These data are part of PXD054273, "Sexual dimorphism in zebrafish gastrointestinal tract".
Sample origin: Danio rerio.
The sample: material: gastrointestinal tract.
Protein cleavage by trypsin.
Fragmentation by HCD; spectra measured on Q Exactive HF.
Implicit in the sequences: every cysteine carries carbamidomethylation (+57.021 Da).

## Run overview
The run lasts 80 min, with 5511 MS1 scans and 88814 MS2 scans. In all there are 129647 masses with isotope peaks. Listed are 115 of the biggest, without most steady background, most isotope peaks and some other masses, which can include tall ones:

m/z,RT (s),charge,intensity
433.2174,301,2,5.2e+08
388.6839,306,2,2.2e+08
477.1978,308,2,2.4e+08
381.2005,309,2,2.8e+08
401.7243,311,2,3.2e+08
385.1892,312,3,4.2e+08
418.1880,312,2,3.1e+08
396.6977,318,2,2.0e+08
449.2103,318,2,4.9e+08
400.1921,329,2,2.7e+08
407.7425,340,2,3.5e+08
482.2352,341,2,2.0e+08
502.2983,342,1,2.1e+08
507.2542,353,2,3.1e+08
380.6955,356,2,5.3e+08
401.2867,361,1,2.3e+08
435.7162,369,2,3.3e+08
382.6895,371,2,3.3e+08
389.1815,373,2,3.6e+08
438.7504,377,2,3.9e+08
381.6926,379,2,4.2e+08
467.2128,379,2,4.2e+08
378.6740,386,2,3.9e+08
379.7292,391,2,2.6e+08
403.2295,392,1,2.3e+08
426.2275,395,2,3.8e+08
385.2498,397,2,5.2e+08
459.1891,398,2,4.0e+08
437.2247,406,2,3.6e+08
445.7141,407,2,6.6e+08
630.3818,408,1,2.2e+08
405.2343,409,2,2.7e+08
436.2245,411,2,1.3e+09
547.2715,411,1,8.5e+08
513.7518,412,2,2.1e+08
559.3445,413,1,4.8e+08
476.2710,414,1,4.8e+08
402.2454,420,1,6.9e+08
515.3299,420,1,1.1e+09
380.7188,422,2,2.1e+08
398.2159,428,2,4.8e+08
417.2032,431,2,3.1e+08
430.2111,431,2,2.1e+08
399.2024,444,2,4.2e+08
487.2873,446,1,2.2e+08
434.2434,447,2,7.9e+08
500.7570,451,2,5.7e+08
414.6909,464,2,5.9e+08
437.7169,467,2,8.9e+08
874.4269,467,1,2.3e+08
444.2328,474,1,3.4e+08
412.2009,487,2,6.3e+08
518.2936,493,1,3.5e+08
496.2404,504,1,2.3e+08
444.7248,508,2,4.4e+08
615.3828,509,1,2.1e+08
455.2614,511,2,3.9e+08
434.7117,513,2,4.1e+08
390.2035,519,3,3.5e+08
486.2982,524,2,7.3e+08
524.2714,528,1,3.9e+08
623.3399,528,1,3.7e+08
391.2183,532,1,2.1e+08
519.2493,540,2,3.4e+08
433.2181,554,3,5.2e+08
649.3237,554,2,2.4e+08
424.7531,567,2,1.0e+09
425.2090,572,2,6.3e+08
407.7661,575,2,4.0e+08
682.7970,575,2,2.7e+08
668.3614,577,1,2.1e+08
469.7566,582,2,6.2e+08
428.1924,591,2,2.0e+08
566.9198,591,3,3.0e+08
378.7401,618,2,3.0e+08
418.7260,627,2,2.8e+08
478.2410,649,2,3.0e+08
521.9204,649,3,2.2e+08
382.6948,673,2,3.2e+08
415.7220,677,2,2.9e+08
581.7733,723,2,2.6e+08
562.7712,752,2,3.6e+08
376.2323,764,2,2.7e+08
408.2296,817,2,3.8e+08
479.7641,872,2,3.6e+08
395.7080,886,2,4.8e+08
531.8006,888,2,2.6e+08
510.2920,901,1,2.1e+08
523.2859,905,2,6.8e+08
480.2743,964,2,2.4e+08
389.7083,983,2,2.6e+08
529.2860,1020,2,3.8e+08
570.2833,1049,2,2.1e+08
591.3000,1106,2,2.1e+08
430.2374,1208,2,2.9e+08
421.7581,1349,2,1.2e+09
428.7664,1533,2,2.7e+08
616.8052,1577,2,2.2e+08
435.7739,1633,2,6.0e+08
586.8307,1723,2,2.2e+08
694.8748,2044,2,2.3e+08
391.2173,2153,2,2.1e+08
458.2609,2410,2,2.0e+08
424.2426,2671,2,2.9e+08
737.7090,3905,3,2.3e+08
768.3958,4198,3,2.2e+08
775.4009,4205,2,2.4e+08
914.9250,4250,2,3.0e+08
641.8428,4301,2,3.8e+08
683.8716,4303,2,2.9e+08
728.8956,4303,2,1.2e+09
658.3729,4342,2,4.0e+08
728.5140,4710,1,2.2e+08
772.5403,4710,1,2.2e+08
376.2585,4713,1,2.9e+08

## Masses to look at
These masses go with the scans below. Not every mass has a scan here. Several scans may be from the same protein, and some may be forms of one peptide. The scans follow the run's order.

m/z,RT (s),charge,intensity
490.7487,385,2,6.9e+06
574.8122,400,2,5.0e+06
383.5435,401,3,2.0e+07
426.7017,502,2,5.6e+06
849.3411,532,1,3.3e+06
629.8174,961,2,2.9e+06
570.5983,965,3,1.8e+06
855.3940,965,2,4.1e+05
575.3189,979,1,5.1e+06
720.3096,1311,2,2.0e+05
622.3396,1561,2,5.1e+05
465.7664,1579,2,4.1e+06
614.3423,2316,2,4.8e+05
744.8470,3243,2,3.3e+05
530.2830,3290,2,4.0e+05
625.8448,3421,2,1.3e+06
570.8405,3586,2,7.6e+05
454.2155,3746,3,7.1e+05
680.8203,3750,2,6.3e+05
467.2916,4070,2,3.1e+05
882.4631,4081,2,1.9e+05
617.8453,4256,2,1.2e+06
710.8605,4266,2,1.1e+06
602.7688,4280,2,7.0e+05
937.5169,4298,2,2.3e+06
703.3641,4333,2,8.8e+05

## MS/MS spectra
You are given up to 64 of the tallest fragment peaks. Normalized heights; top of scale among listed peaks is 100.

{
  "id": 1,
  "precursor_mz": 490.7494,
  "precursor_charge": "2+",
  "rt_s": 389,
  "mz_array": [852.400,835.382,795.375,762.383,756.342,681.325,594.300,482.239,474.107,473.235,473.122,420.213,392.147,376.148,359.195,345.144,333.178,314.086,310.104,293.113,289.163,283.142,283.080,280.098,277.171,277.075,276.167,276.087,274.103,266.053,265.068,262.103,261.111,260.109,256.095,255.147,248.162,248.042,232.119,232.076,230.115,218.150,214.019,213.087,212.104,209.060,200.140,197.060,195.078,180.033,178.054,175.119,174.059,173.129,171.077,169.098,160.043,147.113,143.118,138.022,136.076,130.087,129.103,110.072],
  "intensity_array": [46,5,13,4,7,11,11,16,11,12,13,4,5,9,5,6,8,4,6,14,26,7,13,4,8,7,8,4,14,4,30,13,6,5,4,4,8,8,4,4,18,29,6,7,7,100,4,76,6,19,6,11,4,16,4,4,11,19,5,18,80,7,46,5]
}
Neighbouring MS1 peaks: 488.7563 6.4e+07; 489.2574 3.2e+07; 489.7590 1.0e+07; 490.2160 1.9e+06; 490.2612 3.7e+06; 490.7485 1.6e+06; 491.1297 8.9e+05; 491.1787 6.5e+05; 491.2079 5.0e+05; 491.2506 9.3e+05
Leading candidate: KGNSGTNFR
ID confidence: 90%
Matched peaks:
169.098  b2-NH3+
175.119  y1+
283.142  b3-NH3+
482.239  p-NH3++
594.300  y5+
681.325  y6+
795.375  y7+
852.400  y8+

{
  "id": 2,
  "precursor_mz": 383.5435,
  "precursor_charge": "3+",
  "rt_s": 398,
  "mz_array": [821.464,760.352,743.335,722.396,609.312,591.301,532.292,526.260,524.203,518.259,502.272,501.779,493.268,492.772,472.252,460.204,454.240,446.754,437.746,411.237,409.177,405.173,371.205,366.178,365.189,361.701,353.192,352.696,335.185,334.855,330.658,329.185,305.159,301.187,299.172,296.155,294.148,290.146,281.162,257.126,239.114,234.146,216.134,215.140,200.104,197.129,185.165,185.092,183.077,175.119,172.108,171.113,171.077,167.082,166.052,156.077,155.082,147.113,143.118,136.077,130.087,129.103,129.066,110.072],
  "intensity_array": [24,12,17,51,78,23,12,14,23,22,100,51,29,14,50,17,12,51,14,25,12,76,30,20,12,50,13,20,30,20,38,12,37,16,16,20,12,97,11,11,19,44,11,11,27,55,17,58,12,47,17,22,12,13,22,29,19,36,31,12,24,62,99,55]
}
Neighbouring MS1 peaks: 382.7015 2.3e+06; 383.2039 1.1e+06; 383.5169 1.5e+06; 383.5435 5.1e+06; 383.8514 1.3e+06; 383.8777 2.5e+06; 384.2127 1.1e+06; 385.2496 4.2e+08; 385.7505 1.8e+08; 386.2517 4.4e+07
Leading candidate: GAQAVIHTHSK
ID confidence: 99%
Matched peaks:
110.072  Imm-H
129.066  b2+
129.103  y1-H2O+
130.087  y1-NH3+
143.118  int. AV-CO
147.113  y1+
171.113  int. AV
172.108  int. AQ-CO
200.104  int. AQ
216.134  y2-H2O+
234.146  y2+
239.114  b3-H2O+
257.126  b3+
296.155  y5-H2O++
299.172  int. QAV
305.159  y5++
352.696  y6-H2O++
353.192  y3-H2O+
361.701  y6++
371.205  y3+
411.237  y7++
437.746  y8-H2O++
446.754  y8++
454.240  y4-H2O+
472.252  y4+
501.779  y9-H2O++
502.272  y9-NH3++
591.301  y5-H2O+
609.312  y5+
722.396  y6+
821.464  y7+

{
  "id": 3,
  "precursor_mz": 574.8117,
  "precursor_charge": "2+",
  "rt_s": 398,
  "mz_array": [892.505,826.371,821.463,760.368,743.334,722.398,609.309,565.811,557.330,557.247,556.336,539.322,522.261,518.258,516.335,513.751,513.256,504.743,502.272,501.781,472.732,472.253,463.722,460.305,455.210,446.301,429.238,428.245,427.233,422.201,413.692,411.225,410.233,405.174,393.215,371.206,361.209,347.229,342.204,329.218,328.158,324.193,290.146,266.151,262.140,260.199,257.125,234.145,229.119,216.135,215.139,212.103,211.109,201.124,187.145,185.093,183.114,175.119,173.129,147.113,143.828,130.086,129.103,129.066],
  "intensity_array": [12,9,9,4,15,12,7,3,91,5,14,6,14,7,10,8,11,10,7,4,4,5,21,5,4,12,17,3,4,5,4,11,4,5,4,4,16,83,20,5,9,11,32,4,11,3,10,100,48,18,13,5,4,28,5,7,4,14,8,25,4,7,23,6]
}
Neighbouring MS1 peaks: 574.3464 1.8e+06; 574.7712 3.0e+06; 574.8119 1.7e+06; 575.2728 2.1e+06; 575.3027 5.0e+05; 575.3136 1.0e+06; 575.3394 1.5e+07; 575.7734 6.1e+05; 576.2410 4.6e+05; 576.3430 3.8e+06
Same neutral mass as scan 2, in a different charge state and at about the same time. The peaks in common include scan 2's b3+, y1+, y2+, y3+, y4+, y5+, y6+ and y7+.
Leading candidate: GAQAVIHTHSK
ID confidence: 99%
Matched peaks:
129.066  b2+
129.103  y1-H2O+
130.086  y1-NH3+
147.113  y1+
216.135  y2-H2O+
234.145  y2+
257.125  b3+
328.158  b4+
371.206  y3+
427.233  b5+
472.253  y4+
501.781  y9-H2O++
502.272  y9-NH3++
565.811  p-H2O++
609.309  y5+
722.398  y6+
821.463  y7+
892.505  y8+

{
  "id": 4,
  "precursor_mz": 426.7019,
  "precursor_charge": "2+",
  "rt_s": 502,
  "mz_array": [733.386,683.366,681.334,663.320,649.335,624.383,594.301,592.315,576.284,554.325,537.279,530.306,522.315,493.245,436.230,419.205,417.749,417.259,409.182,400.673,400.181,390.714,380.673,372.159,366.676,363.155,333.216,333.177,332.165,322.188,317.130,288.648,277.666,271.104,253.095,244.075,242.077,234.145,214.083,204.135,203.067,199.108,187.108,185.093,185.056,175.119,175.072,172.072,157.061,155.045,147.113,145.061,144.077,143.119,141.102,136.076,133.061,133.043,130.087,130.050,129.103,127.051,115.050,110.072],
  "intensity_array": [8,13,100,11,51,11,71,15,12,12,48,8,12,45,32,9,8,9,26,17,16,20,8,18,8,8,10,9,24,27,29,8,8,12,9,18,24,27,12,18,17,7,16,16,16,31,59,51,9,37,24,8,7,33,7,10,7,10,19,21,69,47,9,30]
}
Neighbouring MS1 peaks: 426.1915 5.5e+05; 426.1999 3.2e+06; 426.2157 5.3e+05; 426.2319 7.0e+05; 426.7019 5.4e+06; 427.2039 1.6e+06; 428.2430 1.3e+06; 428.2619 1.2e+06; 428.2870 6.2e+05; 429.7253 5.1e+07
Compared with scan 1, this peptide measures about 128.09 Da lighter. The peaks in common include scan 1's y1+, y5+ and y6+.
Leading candidate: GNSGTNFR
ID confidence: 99%
Matched peaks:
144.077  a2+
155.045  b2-NH3+
172.072  b2+
175.119  y1+
242.077  b3-NH3+
288.648  y5-H2O++
322.188  y2+
332.165  y6-H2O++
419.205  y3-NH3+
436.230  y3+
537.279  y4+
594.301  y5+
663.320  y6-H2O+
681.334  y6+

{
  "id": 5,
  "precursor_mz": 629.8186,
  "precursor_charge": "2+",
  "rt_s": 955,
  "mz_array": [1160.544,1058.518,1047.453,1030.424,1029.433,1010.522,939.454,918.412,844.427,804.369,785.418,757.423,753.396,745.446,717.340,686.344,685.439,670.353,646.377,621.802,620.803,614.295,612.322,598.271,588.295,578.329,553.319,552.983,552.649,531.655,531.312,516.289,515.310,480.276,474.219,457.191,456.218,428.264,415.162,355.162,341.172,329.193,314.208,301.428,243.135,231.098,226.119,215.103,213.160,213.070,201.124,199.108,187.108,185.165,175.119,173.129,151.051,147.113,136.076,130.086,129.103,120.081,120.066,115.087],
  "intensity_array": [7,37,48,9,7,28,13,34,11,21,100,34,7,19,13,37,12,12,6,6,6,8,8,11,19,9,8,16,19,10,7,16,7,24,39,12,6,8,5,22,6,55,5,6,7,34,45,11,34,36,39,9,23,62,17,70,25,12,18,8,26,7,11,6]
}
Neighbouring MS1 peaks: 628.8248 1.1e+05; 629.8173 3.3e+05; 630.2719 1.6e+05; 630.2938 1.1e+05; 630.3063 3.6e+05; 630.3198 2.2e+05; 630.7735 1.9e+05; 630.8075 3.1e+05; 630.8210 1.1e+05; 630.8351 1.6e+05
Leading candidate: TVVDRDVPQET
ID confidence: 99%
Matched peaks:
120.066  y1+
173.129  a2+
201.124  b2+
231.098  y2-H2O+
355.162  int. PQE
456.218  y4-H2O+
457.191  y4-NH3+
474.219  y4+
553.319  b5-H2O+
620.803  p-H2O++
686.344  b6+
757.423  a7+
785.418  b7+
844.427  y7+
1010.522  b9+
1058.518  y9+

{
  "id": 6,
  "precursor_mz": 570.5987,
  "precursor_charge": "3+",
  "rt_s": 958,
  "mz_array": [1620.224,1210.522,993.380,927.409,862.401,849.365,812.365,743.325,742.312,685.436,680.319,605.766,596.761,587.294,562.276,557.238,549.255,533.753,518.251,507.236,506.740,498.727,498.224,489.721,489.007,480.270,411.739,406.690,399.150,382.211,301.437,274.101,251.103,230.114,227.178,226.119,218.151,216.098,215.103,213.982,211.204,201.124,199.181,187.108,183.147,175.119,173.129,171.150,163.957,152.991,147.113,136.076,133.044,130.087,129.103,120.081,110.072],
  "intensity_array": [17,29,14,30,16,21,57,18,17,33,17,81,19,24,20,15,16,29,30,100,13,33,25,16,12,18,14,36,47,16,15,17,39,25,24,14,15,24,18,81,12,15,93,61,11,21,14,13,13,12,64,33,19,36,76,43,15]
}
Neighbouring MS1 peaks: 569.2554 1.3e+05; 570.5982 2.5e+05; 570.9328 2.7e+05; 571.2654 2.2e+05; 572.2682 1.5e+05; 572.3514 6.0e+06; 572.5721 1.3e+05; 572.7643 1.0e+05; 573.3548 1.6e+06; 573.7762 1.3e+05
Leading candidate: ILTGDPGEDPECHAAK
ID confidence: 90%
Matched peaks:
110.072  Imm-H
129.103  y1-H2O+
130.087  y1-NH3+
133.044  Imm-C(cam)
147.113  y1+
199.181  a2+
201.124  y2-NH3+
218.151  y2+
227.178  b2+
399.150  int. DPGE
406.690  y7++
557.238  y10++
596.761  y11-H2O++
605.766  y11++
742.312  y14++
812.365  y7+
927.409  y8+
1210.522  y11+

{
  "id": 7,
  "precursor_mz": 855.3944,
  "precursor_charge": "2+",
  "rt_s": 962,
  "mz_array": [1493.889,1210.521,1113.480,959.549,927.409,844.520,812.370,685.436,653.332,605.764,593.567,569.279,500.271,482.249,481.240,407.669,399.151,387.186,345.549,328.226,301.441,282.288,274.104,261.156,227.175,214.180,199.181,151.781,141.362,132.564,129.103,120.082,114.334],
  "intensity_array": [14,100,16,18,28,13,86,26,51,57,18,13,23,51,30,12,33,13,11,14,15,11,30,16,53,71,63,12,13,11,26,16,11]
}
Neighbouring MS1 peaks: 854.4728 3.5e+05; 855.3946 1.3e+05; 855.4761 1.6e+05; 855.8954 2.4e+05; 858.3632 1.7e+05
The same neutral mass as scan 6, in a different charge state and at about the same time. Shared peaks include scan 6's b2+, y7+, y8+, y11+ and y11++.
Leading candidate: ILTGDPGEDPECHAAK
ID confidence: 90%
Matched peaks:
129.103  y1-H2O+
199.181  a2+
227.175  b2+
274.104  int. TGD
328.226  b3+
387.186  int. LTGD
399.151  int. DPGE
500.271  b5+
605.764  y11++
812.370  y7+
927.409  y8+
1113.480  y10+
1210.521  y11+

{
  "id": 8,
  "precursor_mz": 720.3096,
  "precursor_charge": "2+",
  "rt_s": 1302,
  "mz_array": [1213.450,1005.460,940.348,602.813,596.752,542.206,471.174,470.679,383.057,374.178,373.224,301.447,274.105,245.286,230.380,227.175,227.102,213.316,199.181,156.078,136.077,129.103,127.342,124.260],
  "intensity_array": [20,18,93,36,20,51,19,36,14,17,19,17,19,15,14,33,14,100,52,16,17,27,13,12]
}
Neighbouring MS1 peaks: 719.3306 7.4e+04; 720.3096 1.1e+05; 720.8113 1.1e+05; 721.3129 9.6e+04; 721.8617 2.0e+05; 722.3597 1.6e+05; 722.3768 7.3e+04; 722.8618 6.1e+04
Compared with scan 7, this peptide measures about 270.17 Da lighter. Shared peaks include that scan's b2+. Moved by the same mass, divided by the ion's charge: scan 7's y7+ to 542.206 (y4+ here), y11+ to 940.348 (y8+ here), y11++ to 470.679 (y8++ here).
Leading candidate: ILTGDPGEDPECH
ID confidence: 85%
Other possibilities: anything else (15%)
Matched peaks:
156.078  y1+
199.181  a2+
227.102  int. PE
227.175  b2+
274.105  int. TGD
470.679  y8++
471.174  int. EDPE
542.206  y4+
940.348  y8+
1213.450  y11+

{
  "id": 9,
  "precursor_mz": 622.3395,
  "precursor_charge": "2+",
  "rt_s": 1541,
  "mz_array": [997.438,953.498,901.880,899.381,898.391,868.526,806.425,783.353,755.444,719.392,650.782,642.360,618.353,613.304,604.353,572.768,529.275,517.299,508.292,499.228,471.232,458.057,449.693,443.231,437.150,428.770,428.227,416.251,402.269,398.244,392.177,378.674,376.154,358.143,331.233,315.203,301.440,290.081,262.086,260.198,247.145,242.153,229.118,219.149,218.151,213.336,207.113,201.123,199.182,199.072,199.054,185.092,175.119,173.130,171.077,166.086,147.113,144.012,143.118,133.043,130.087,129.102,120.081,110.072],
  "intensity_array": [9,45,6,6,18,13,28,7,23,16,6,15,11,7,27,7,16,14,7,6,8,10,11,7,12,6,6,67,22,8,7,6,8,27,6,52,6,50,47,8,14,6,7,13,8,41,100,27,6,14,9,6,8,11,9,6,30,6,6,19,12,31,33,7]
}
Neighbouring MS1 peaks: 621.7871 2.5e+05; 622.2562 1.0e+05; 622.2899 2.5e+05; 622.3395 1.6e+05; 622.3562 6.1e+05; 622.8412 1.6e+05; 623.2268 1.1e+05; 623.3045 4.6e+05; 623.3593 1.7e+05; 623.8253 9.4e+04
Leading candidate: EVM(+15.99)ILITGSHK
ID confidence: 99%
Matched peaks:
110.072  Imm-H
129.102  y1-H2O+
130.087  y1-NH3+
147.113  y1+
201.123  a2+
229.118  b2+
358.143  b3-H2O+
376.154  b3+
428.227  y4+
471.232  b4-H2O+
508.292  y9++
529.275  y5+
642.360  y6+
755.444  y7+
868.526  y8+

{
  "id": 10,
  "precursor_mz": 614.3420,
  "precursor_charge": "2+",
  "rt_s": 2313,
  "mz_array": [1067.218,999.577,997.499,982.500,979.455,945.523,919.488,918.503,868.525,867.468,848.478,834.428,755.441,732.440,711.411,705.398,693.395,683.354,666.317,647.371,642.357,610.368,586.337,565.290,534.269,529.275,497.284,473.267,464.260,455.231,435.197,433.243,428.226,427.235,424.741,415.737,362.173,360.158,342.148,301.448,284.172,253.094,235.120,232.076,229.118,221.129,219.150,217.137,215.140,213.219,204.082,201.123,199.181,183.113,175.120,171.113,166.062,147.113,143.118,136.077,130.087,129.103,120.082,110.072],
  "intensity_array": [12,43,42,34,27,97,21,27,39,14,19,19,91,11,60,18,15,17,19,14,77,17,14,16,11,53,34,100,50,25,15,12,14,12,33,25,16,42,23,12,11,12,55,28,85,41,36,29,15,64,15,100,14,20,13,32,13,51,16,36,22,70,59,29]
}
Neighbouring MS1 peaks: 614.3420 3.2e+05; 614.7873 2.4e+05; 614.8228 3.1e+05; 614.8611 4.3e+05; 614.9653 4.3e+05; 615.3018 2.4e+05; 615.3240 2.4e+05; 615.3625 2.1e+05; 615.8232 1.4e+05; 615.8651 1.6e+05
Compared with scan 9, the neutral mass is about 16.00 Da lighter. Shared peaks include that scan's b2+, y1+, y4+, y5+, y6+, y7+ and y8+. Shifted by that mass: that scan's b3+ to 360.158.
Leading candidate: EVMILITGSHK
ID confidence: 99%
Matched peaks:
110.072  Imm-H
129.103  y1-H2O+
130.087  y1-NH3+
147.113  y1+
201.123  a2+
229.118  b2+
284.172  y2+
342.148  b3-H2O+
360.158  b3+
428.226  y4+
455.231  b4-H2O+
529.275  y5+
642.357  y6+
755.441  y7+
868.525  y8+
Likely also present: HDLSVNEEGSQTISAQK, charge 3, m/z 614.97; its peaks: b2+ 253.094, y4+ 433.243, y6+ 647.371, b6+ 666.317, y9+ 919.488

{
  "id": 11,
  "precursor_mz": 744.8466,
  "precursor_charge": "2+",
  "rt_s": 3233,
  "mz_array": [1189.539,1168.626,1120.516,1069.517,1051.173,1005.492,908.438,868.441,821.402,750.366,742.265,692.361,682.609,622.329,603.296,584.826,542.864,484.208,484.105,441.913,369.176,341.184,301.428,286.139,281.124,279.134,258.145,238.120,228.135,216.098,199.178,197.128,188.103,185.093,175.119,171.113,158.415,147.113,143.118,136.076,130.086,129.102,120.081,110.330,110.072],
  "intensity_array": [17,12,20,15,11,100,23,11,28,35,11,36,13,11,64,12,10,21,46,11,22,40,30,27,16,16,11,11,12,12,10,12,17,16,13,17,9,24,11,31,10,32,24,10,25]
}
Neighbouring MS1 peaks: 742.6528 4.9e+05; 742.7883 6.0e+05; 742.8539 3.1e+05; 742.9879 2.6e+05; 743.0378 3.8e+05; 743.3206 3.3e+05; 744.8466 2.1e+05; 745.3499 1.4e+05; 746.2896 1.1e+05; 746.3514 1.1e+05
Leading candidate: (-17.03)-QSGLDPSAFPTEEK
ID confidence: 99%
Matched peaks:
120.081  Imm-F
129.102  y1-H2O+
130.086  y1-NH3+
147.113  y1+
258.145  y2-H2O+
286.139  int. GLD
341.184  a4+
369.176  b4+
484.208  b5+
603.296  y5+
750.366  y6+
821.402  y7+
908.438  y8+
1005.492  y9+
1120.516  y10+

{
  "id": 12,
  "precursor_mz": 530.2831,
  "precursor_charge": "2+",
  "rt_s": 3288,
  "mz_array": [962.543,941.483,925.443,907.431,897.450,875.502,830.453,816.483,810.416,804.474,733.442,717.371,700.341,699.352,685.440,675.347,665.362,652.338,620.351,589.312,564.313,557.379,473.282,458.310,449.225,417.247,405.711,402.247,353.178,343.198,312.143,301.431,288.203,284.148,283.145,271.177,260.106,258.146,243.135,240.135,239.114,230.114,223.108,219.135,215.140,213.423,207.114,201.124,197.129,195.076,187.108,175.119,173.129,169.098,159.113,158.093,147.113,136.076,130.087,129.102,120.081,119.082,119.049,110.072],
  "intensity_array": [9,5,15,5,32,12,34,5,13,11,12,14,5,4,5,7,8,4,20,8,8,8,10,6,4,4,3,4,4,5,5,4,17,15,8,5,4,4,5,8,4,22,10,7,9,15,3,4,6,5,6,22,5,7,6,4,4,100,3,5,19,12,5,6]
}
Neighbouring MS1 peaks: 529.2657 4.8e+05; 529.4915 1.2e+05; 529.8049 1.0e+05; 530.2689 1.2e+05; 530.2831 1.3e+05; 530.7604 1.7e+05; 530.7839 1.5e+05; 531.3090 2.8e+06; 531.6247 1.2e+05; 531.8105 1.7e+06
Leading candidate: TQLQDWIR
ID confidence: 99%
Matched peaks:
158.093  y1-NH3+
175.119  y1+
230.114  b2+
271.177  y2-NH3+
288.203  y2+
343.198  b3+
589.312  y4+
699.352  y5-H2O+
700.341  y5-NH3+
717.371  y5+
830.453  y6+
941.483  y7-NH3+

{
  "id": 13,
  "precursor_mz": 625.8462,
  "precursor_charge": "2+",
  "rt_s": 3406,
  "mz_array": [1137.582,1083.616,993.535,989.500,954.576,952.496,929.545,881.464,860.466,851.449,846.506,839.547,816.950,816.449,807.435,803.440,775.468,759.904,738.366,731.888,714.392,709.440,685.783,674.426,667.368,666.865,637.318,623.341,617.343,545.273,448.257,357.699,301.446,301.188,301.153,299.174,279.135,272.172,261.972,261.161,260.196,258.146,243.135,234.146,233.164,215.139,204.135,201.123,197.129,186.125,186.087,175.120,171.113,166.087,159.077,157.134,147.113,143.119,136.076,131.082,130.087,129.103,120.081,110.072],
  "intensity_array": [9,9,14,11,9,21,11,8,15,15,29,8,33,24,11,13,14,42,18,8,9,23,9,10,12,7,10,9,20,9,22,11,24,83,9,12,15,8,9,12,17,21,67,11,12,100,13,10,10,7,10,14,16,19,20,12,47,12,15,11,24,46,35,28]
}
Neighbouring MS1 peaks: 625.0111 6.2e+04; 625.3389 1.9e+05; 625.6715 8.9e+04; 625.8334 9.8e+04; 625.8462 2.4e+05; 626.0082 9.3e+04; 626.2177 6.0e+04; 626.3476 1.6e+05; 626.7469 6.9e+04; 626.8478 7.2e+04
Leading candidate: SAVM(+15.99)ATLLFPGK
ID confidence: 99%
Matched peaks:
120.081  Imm-F
129.103  y1-H2O+
130.087  y1-NH3+
131.082  a2+
147.113  y1+
159.077  b2+
186.125  y2-H2O+
204.135  y2+
258.146  b3+
301.188  y3+
448.257  y4+
674.426  y6+
775.468  y7+
803.440  b8+
846.506  y8+
929.545  y9-CH4SO+
Likely also present: LGQTIDEFISK, charge 2, m/z 625.83; its peaks: b2+ 171.113, y2+ 234.146, b3+ 299.174, y5+ 623.341, y6+ 738.366, y7+ 851.449, y8+ 952.496, y10+ 1137.582

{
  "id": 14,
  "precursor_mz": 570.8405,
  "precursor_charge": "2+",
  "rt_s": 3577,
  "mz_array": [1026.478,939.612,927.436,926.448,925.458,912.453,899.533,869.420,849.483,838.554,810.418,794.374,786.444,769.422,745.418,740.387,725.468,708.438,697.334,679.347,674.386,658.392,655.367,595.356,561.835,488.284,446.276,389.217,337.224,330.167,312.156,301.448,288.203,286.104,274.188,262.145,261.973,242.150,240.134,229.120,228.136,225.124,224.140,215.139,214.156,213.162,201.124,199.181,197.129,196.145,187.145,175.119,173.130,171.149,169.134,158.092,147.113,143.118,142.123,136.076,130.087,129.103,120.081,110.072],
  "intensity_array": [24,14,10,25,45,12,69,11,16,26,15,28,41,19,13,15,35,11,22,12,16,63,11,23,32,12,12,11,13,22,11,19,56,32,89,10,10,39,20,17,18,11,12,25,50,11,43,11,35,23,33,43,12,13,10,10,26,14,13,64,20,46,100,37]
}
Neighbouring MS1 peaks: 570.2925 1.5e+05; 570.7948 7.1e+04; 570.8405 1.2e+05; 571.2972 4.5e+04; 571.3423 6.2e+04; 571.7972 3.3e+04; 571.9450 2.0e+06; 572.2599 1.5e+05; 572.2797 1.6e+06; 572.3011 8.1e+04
Leading candidate: QILQGLVDVR
ID confidence: 99%
Matched peaks:
158.092  y1-NH3+
175.119  y1+
214.156  a2+
224.140  b2-H2O+
225.124  b2-NH3+
242.150  b2+
274.188  y2+
337.224  b3-H2O+
389.217  y3+
488.284  y4+
561.835  p-H2O++
658.392  y6+
769.422  y7-NH3+
786.444  y7+
849.483  b8-H2O+
899.533  y8+

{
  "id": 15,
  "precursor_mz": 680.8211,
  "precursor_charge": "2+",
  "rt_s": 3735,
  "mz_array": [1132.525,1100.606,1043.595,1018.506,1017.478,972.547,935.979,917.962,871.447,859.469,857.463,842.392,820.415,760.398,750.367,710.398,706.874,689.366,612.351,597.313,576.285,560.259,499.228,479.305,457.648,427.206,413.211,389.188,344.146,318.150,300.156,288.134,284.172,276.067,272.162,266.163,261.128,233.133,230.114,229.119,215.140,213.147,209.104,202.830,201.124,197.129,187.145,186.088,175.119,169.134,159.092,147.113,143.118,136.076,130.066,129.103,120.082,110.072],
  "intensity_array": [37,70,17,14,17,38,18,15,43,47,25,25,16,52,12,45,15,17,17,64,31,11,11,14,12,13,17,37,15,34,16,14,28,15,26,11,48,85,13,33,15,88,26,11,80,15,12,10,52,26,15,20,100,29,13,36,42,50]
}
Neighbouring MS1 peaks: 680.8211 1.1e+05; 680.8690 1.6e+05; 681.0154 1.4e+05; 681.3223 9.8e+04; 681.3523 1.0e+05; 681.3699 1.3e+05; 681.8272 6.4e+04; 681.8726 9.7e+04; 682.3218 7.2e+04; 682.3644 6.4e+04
Leading candidate: DIDCFLGLHDR
ID confidence: 99%
Matched peaks:
110.072  Imm-H
120.082  Imm-F
175.119  y1+
201.124  a2+
229.119  b2+
344.146  b3+
427.206  y3+
597.313  y5+
710.398  y6+
857.463  y7+
1132.525  y9+

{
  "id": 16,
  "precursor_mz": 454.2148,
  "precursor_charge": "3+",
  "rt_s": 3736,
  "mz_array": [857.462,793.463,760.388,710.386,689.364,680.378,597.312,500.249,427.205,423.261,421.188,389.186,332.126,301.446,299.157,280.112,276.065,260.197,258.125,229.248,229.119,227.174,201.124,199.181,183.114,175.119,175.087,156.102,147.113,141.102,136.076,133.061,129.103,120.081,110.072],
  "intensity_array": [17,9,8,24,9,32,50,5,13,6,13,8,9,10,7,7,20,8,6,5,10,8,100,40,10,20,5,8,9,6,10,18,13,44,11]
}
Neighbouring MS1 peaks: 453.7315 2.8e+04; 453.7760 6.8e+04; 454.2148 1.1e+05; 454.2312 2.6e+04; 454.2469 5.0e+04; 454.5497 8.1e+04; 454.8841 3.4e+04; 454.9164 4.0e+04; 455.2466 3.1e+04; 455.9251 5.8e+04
The same neutral mass as scan 15, at another charge and at about the same time. The peaks in common include scan 15's b2+, y1+, y3+, y5+, y6+ and y7+.
Leading candidate: DIDCFLGLHDR
ID confidence: 99%
Matched peaks:
110.072  Imm-H
120.081  Imm-F
175.119  y1+
201.124  a2+
229.119  b2+
276.065  int. DC
299.157  y5++
421.188  int. CFL
427.205  y3+
500.249  y8-H2O++
597.312  y5+
710.386  y6+
857.462  y7+

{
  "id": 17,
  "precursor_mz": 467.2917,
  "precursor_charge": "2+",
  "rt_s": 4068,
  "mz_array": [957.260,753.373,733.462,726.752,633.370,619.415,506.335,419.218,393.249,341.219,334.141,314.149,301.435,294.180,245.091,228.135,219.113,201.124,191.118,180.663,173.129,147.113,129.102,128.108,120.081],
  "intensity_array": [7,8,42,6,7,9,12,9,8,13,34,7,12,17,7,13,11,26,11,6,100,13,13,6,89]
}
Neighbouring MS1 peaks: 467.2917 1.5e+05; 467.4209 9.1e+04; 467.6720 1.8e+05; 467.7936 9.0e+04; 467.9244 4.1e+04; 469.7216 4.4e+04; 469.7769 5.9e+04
Leading candidate: SLNLIVFK
ID confidence: 99%
Matched peaks:
120.081  Imm-F
129.102  y1-H2O+
147.113  y1+
173.129  a2+
201.124  b2+
228.135  int. LN
294.180  y2+
341.219  int. LNL
393.249  y3+
506.335  y4+
619.415  y5+
733.462  y6+

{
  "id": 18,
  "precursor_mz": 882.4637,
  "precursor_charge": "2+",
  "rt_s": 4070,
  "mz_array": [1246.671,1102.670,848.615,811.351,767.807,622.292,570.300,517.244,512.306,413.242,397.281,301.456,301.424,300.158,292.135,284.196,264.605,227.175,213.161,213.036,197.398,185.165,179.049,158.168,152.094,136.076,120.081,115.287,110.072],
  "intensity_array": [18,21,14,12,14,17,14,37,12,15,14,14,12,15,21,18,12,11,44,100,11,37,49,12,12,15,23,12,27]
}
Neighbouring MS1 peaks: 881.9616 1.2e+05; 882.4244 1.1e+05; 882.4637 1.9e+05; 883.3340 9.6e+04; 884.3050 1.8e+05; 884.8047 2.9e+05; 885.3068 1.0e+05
Leading candidate: none found

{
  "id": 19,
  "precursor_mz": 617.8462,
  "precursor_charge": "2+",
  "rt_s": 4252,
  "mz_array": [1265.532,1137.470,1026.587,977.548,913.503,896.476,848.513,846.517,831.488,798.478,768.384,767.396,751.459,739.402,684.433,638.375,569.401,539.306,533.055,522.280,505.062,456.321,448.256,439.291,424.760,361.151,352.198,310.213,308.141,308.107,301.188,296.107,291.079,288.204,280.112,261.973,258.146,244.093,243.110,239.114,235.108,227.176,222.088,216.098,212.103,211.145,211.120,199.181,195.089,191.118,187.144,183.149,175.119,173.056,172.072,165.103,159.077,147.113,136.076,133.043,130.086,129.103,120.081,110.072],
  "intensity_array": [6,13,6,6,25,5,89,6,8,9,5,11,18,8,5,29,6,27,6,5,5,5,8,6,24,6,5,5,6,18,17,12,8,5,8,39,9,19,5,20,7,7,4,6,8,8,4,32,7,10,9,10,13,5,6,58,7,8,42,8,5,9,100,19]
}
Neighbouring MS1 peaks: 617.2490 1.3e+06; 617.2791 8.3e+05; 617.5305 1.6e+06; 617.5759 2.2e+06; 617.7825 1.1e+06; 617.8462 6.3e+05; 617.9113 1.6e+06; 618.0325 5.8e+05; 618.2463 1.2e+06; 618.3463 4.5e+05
Against scan 13, this peptide measures about 16.00 Da lighter. The peaks in common include scan 13's b2+, b3+, y1+, y3+, y4+ and y8+.
Leading candidate: SAVMATLLFPGK
ID confidence: 99%
Matched peaks:
120.081  Imm-F
129.103  y1-H2O+
130.086  y1-NH3+
147.113  y1+
159.077  b2+
258.146  b3+
301.188  y3+
448.256  y4+
846.517  y8+
977.548  y9+

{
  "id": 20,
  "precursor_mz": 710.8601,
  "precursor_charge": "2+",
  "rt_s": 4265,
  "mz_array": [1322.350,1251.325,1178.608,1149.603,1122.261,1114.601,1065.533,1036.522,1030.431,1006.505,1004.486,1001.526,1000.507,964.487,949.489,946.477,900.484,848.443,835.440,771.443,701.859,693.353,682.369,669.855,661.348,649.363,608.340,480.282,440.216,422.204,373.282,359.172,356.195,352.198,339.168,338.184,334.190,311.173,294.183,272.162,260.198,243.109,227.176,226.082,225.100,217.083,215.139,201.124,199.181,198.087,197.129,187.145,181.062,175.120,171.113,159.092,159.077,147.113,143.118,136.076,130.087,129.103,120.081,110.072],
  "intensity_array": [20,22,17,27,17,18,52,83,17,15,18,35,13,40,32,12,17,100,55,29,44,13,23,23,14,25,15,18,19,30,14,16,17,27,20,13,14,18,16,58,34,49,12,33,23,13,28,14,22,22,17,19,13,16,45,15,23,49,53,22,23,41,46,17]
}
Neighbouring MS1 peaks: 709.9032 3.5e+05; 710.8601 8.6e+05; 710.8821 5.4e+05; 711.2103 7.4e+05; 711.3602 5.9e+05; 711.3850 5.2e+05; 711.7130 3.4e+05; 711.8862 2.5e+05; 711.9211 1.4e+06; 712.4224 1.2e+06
Leading candidate: QNLTEWM(+15.99)EILK
ID confidence: 99%
Matched peaks:
129.103  y1-H2O+
130.087  y1-NH3+
147.113  y1+
159.092  Imm-W
225.100  b2-H2O+
226.082  b2-NH3+
243.109  b2+
260.198  y2+
338.184  b3-H2O+
339.168  b3-NH3+
356.195  b3+
373.282  y3+
440.216  b4-NH3+
649.363  y5+
701.859  p-H2O++
771.443  y6-CH4SO+
835.440  y6+
900.484  y7-CH4SO+
946.477  y7-H2O+
964.487  y7+
1030.431  b8-H2O+
1065.533  y8+
1178.608  y9+

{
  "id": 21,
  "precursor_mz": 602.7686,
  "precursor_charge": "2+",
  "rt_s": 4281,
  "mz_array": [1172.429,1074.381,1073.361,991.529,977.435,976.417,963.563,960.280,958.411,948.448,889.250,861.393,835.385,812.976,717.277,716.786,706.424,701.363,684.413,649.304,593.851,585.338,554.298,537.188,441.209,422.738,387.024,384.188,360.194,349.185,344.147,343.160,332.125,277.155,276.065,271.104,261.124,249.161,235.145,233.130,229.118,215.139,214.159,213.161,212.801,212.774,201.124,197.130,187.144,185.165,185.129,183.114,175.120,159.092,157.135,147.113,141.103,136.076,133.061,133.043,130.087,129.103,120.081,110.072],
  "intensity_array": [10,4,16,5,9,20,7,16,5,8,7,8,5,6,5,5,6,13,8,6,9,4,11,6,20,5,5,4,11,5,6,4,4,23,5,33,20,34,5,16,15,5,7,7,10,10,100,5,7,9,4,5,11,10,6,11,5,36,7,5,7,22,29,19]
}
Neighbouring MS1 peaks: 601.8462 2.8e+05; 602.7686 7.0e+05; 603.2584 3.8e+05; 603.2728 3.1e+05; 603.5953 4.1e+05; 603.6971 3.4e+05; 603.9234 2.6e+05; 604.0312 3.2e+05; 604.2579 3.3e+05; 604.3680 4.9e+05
Relative to scan 16, this peptide measures about 156.10 Da lighter. Recurring here: that scan's b2+. Shifted by that mass: scan 16's y3+ to 271.104 (y2+ here), y5+ to 441.209 (y4+ here), y6+ to 554.298 (y5+ here), y7+ to 701.363 (y6+ here).
Leading candidate: DIDCFLGLHD
ID confidence: 99%
Matched peaks:
110.072  Imm-H
120.081  Imm-F
133.043  Imm-C(cam)
201.124  a2+
229.118  b2+
271.104  y2+
344.147  b3+
384.188  y3+
441.209  y4+
554.298  y5+
701.363  y6+
861.393  y7+
958.411  y8-H2O+
976.417  y8+

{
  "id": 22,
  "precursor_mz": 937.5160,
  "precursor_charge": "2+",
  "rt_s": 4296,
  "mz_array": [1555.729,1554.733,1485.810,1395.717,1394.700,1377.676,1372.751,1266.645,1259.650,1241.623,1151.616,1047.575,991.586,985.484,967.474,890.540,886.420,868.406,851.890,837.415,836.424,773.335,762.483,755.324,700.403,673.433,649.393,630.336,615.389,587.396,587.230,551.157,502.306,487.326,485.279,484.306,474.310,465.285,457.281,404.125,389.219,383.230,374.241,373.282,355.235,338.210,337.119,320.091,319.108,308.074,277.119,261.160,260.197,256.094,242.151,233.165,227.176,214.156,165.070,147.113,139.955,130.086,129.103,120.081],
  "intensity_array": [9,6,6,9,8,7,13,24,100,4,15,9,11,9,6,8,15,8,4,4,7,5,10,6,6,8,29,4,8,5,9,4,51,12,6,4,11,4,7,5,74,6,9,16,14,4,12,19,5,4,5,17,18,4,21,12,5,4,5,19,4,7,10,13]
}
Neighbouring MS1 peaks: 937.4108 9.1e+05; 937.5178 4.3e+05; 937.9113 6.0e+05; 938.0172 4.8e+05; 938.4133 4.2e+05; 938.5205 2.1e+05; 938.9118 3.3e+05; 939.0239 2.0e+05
Leading candidate: FIQLLPDTSADSVLVQK
ID confidence: 99%
Matched peaks:
120.081  Imm-F
129.103  y1-H2O+
130.086  y1-NH3+
147.113  y1+
214.156  int. IQ-CO
227.176  int. LL
233.165  a2+
242.151  int. IQ
261.160  b2+
355.235  int. IQL
374.241  y3+
389.219  b3+
474.310  a4+
485.279  b4-NH3+
487.326  y4+
502.306  b4+
587.230  int. PDTSAD
587.396  a5+
615.389  b5+
630.336  y12++
673.433  y6+
1047.575  y10+
1259.650  y12+
1372.751  y13+
1485.810  y14+

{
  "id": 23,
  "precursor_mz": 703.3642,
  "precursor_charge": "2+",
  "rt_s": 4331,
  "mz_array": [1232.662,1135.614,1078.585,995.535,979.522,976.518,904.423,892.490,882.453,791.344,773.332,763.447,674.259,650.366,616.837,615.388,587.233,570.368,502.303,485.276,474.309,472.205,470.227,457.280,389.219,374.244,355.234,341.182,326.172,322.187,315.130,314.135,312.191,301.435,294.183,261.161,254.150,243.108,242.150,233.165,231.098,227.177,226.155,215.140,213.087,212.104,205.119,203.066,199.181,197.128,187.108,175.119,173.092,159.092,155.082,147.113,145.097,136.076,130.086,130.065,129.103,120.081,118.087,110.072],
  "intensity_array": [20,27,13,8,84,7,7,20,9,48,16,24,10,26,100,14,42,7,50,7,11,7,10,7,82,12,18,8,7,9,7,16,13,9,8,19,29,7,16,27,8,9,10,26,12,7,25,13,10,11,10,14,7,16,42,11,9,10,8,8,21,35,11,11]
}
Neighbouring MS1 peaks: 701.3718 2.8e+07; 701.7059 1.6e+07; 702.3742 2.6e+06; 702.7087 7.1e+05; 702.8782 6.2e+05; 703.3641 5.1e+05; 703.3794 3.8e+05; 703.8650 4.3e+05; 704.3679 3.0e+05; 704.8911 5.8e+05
Relative to scan 22, this peptide measures about 468.30 Da lighter. Recurring here: that scan's b2+, b3+, b4+ and b5+. Moved by the same mass: scan 22's y12+ to 791.344 (y8+ here).
Leading candidate: FIQLLPDTSADSV
ID confidence: 99%
Matched peaks:
118.087  y1+
120.081  Imm-F
187.108  y2-H2O+
205.119  y2+
233.165  a2+
261.161  b2+
314.135  int. PDT
326.172  int. LPD
355.234  int. IQL
389.219  b3+
472.205  int. PDTSA
474.309  a4+
485.276  b4-NH3+
502.303  b4+
587.233  int. PDTSAD
615.388  b5+
773.332  y8-H2O+
791.344  y8+
904.423  y9+

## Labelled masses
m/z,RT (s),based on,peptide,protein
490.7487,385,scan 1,KGNSGTNFR,apip
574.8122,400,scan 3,GAQAVIHTHSK,apip
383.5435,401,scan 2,GAQAVIHTHSK,apip
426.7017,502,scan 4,GNSGTNFR,apip
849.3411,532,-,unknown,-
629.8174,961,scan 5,TVVDRDVPQET,ipo7
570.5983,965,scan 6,ILTGDPGEDPECHAAK,ipo7
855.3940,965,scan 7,ILTGDPGEDPECHAAK,ipo7
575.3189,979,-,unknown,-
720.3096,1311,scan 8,ILTGDPGEDPECH,ipo7
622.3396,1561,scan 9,EVM(+15.99)ILITGSHK,gnpda1
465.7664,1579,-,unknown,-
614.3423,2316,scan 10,EVMILITGSHK,gnpda1
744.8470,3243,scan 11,(-17.03)-QSGLDPSAFPTEEK,apip
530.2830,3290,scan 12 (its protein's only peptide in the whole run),TQLQDWIR,tor1 (rests on one peptide)
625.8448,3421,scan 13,SAVM(+15.99)ATLLFPGK,apip
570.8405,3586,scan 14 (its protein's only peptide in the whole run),QILQGLVDVR,abhd6b (rests on one peptide)
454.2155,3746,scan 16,DIDCFLGLHDR,ipo7
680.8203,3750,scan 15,DIDCFLGLHDR,ipo7
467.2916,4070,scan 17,SLNLIVFK,cpt1ab
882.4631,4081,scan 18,unknown,-
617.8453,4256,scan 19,SAVMATLLFPGK,apip
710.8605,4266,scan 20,QNLTEWM(+15.99)EILK,ipo7
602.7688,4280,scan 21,DIDCFLGLHD,ipo7
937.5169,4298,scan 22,FIQLLPDTSADSVLVQK,ipo7
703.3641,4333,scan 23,FIQLLPDTSADSV,ipo7

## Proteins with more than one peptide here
- Scans 1, 2, 3, 4, 11, 13 and 19: 5 peptides of Methylthioribulose-1-phosphate dehydratase (apip, Q66I75). These scans cover residues 108-130, 145-153 and 225-238 of its 241 residues.
- Scans 5, 6, 7, 8, 15, 16, 20, 21, 22 and 23: 8 peptides of Importin-7 (ipo7, Q6NYN3). These scans cover residues 185-201, 223-244, 725-740 and 824-834 of its 1039 residues.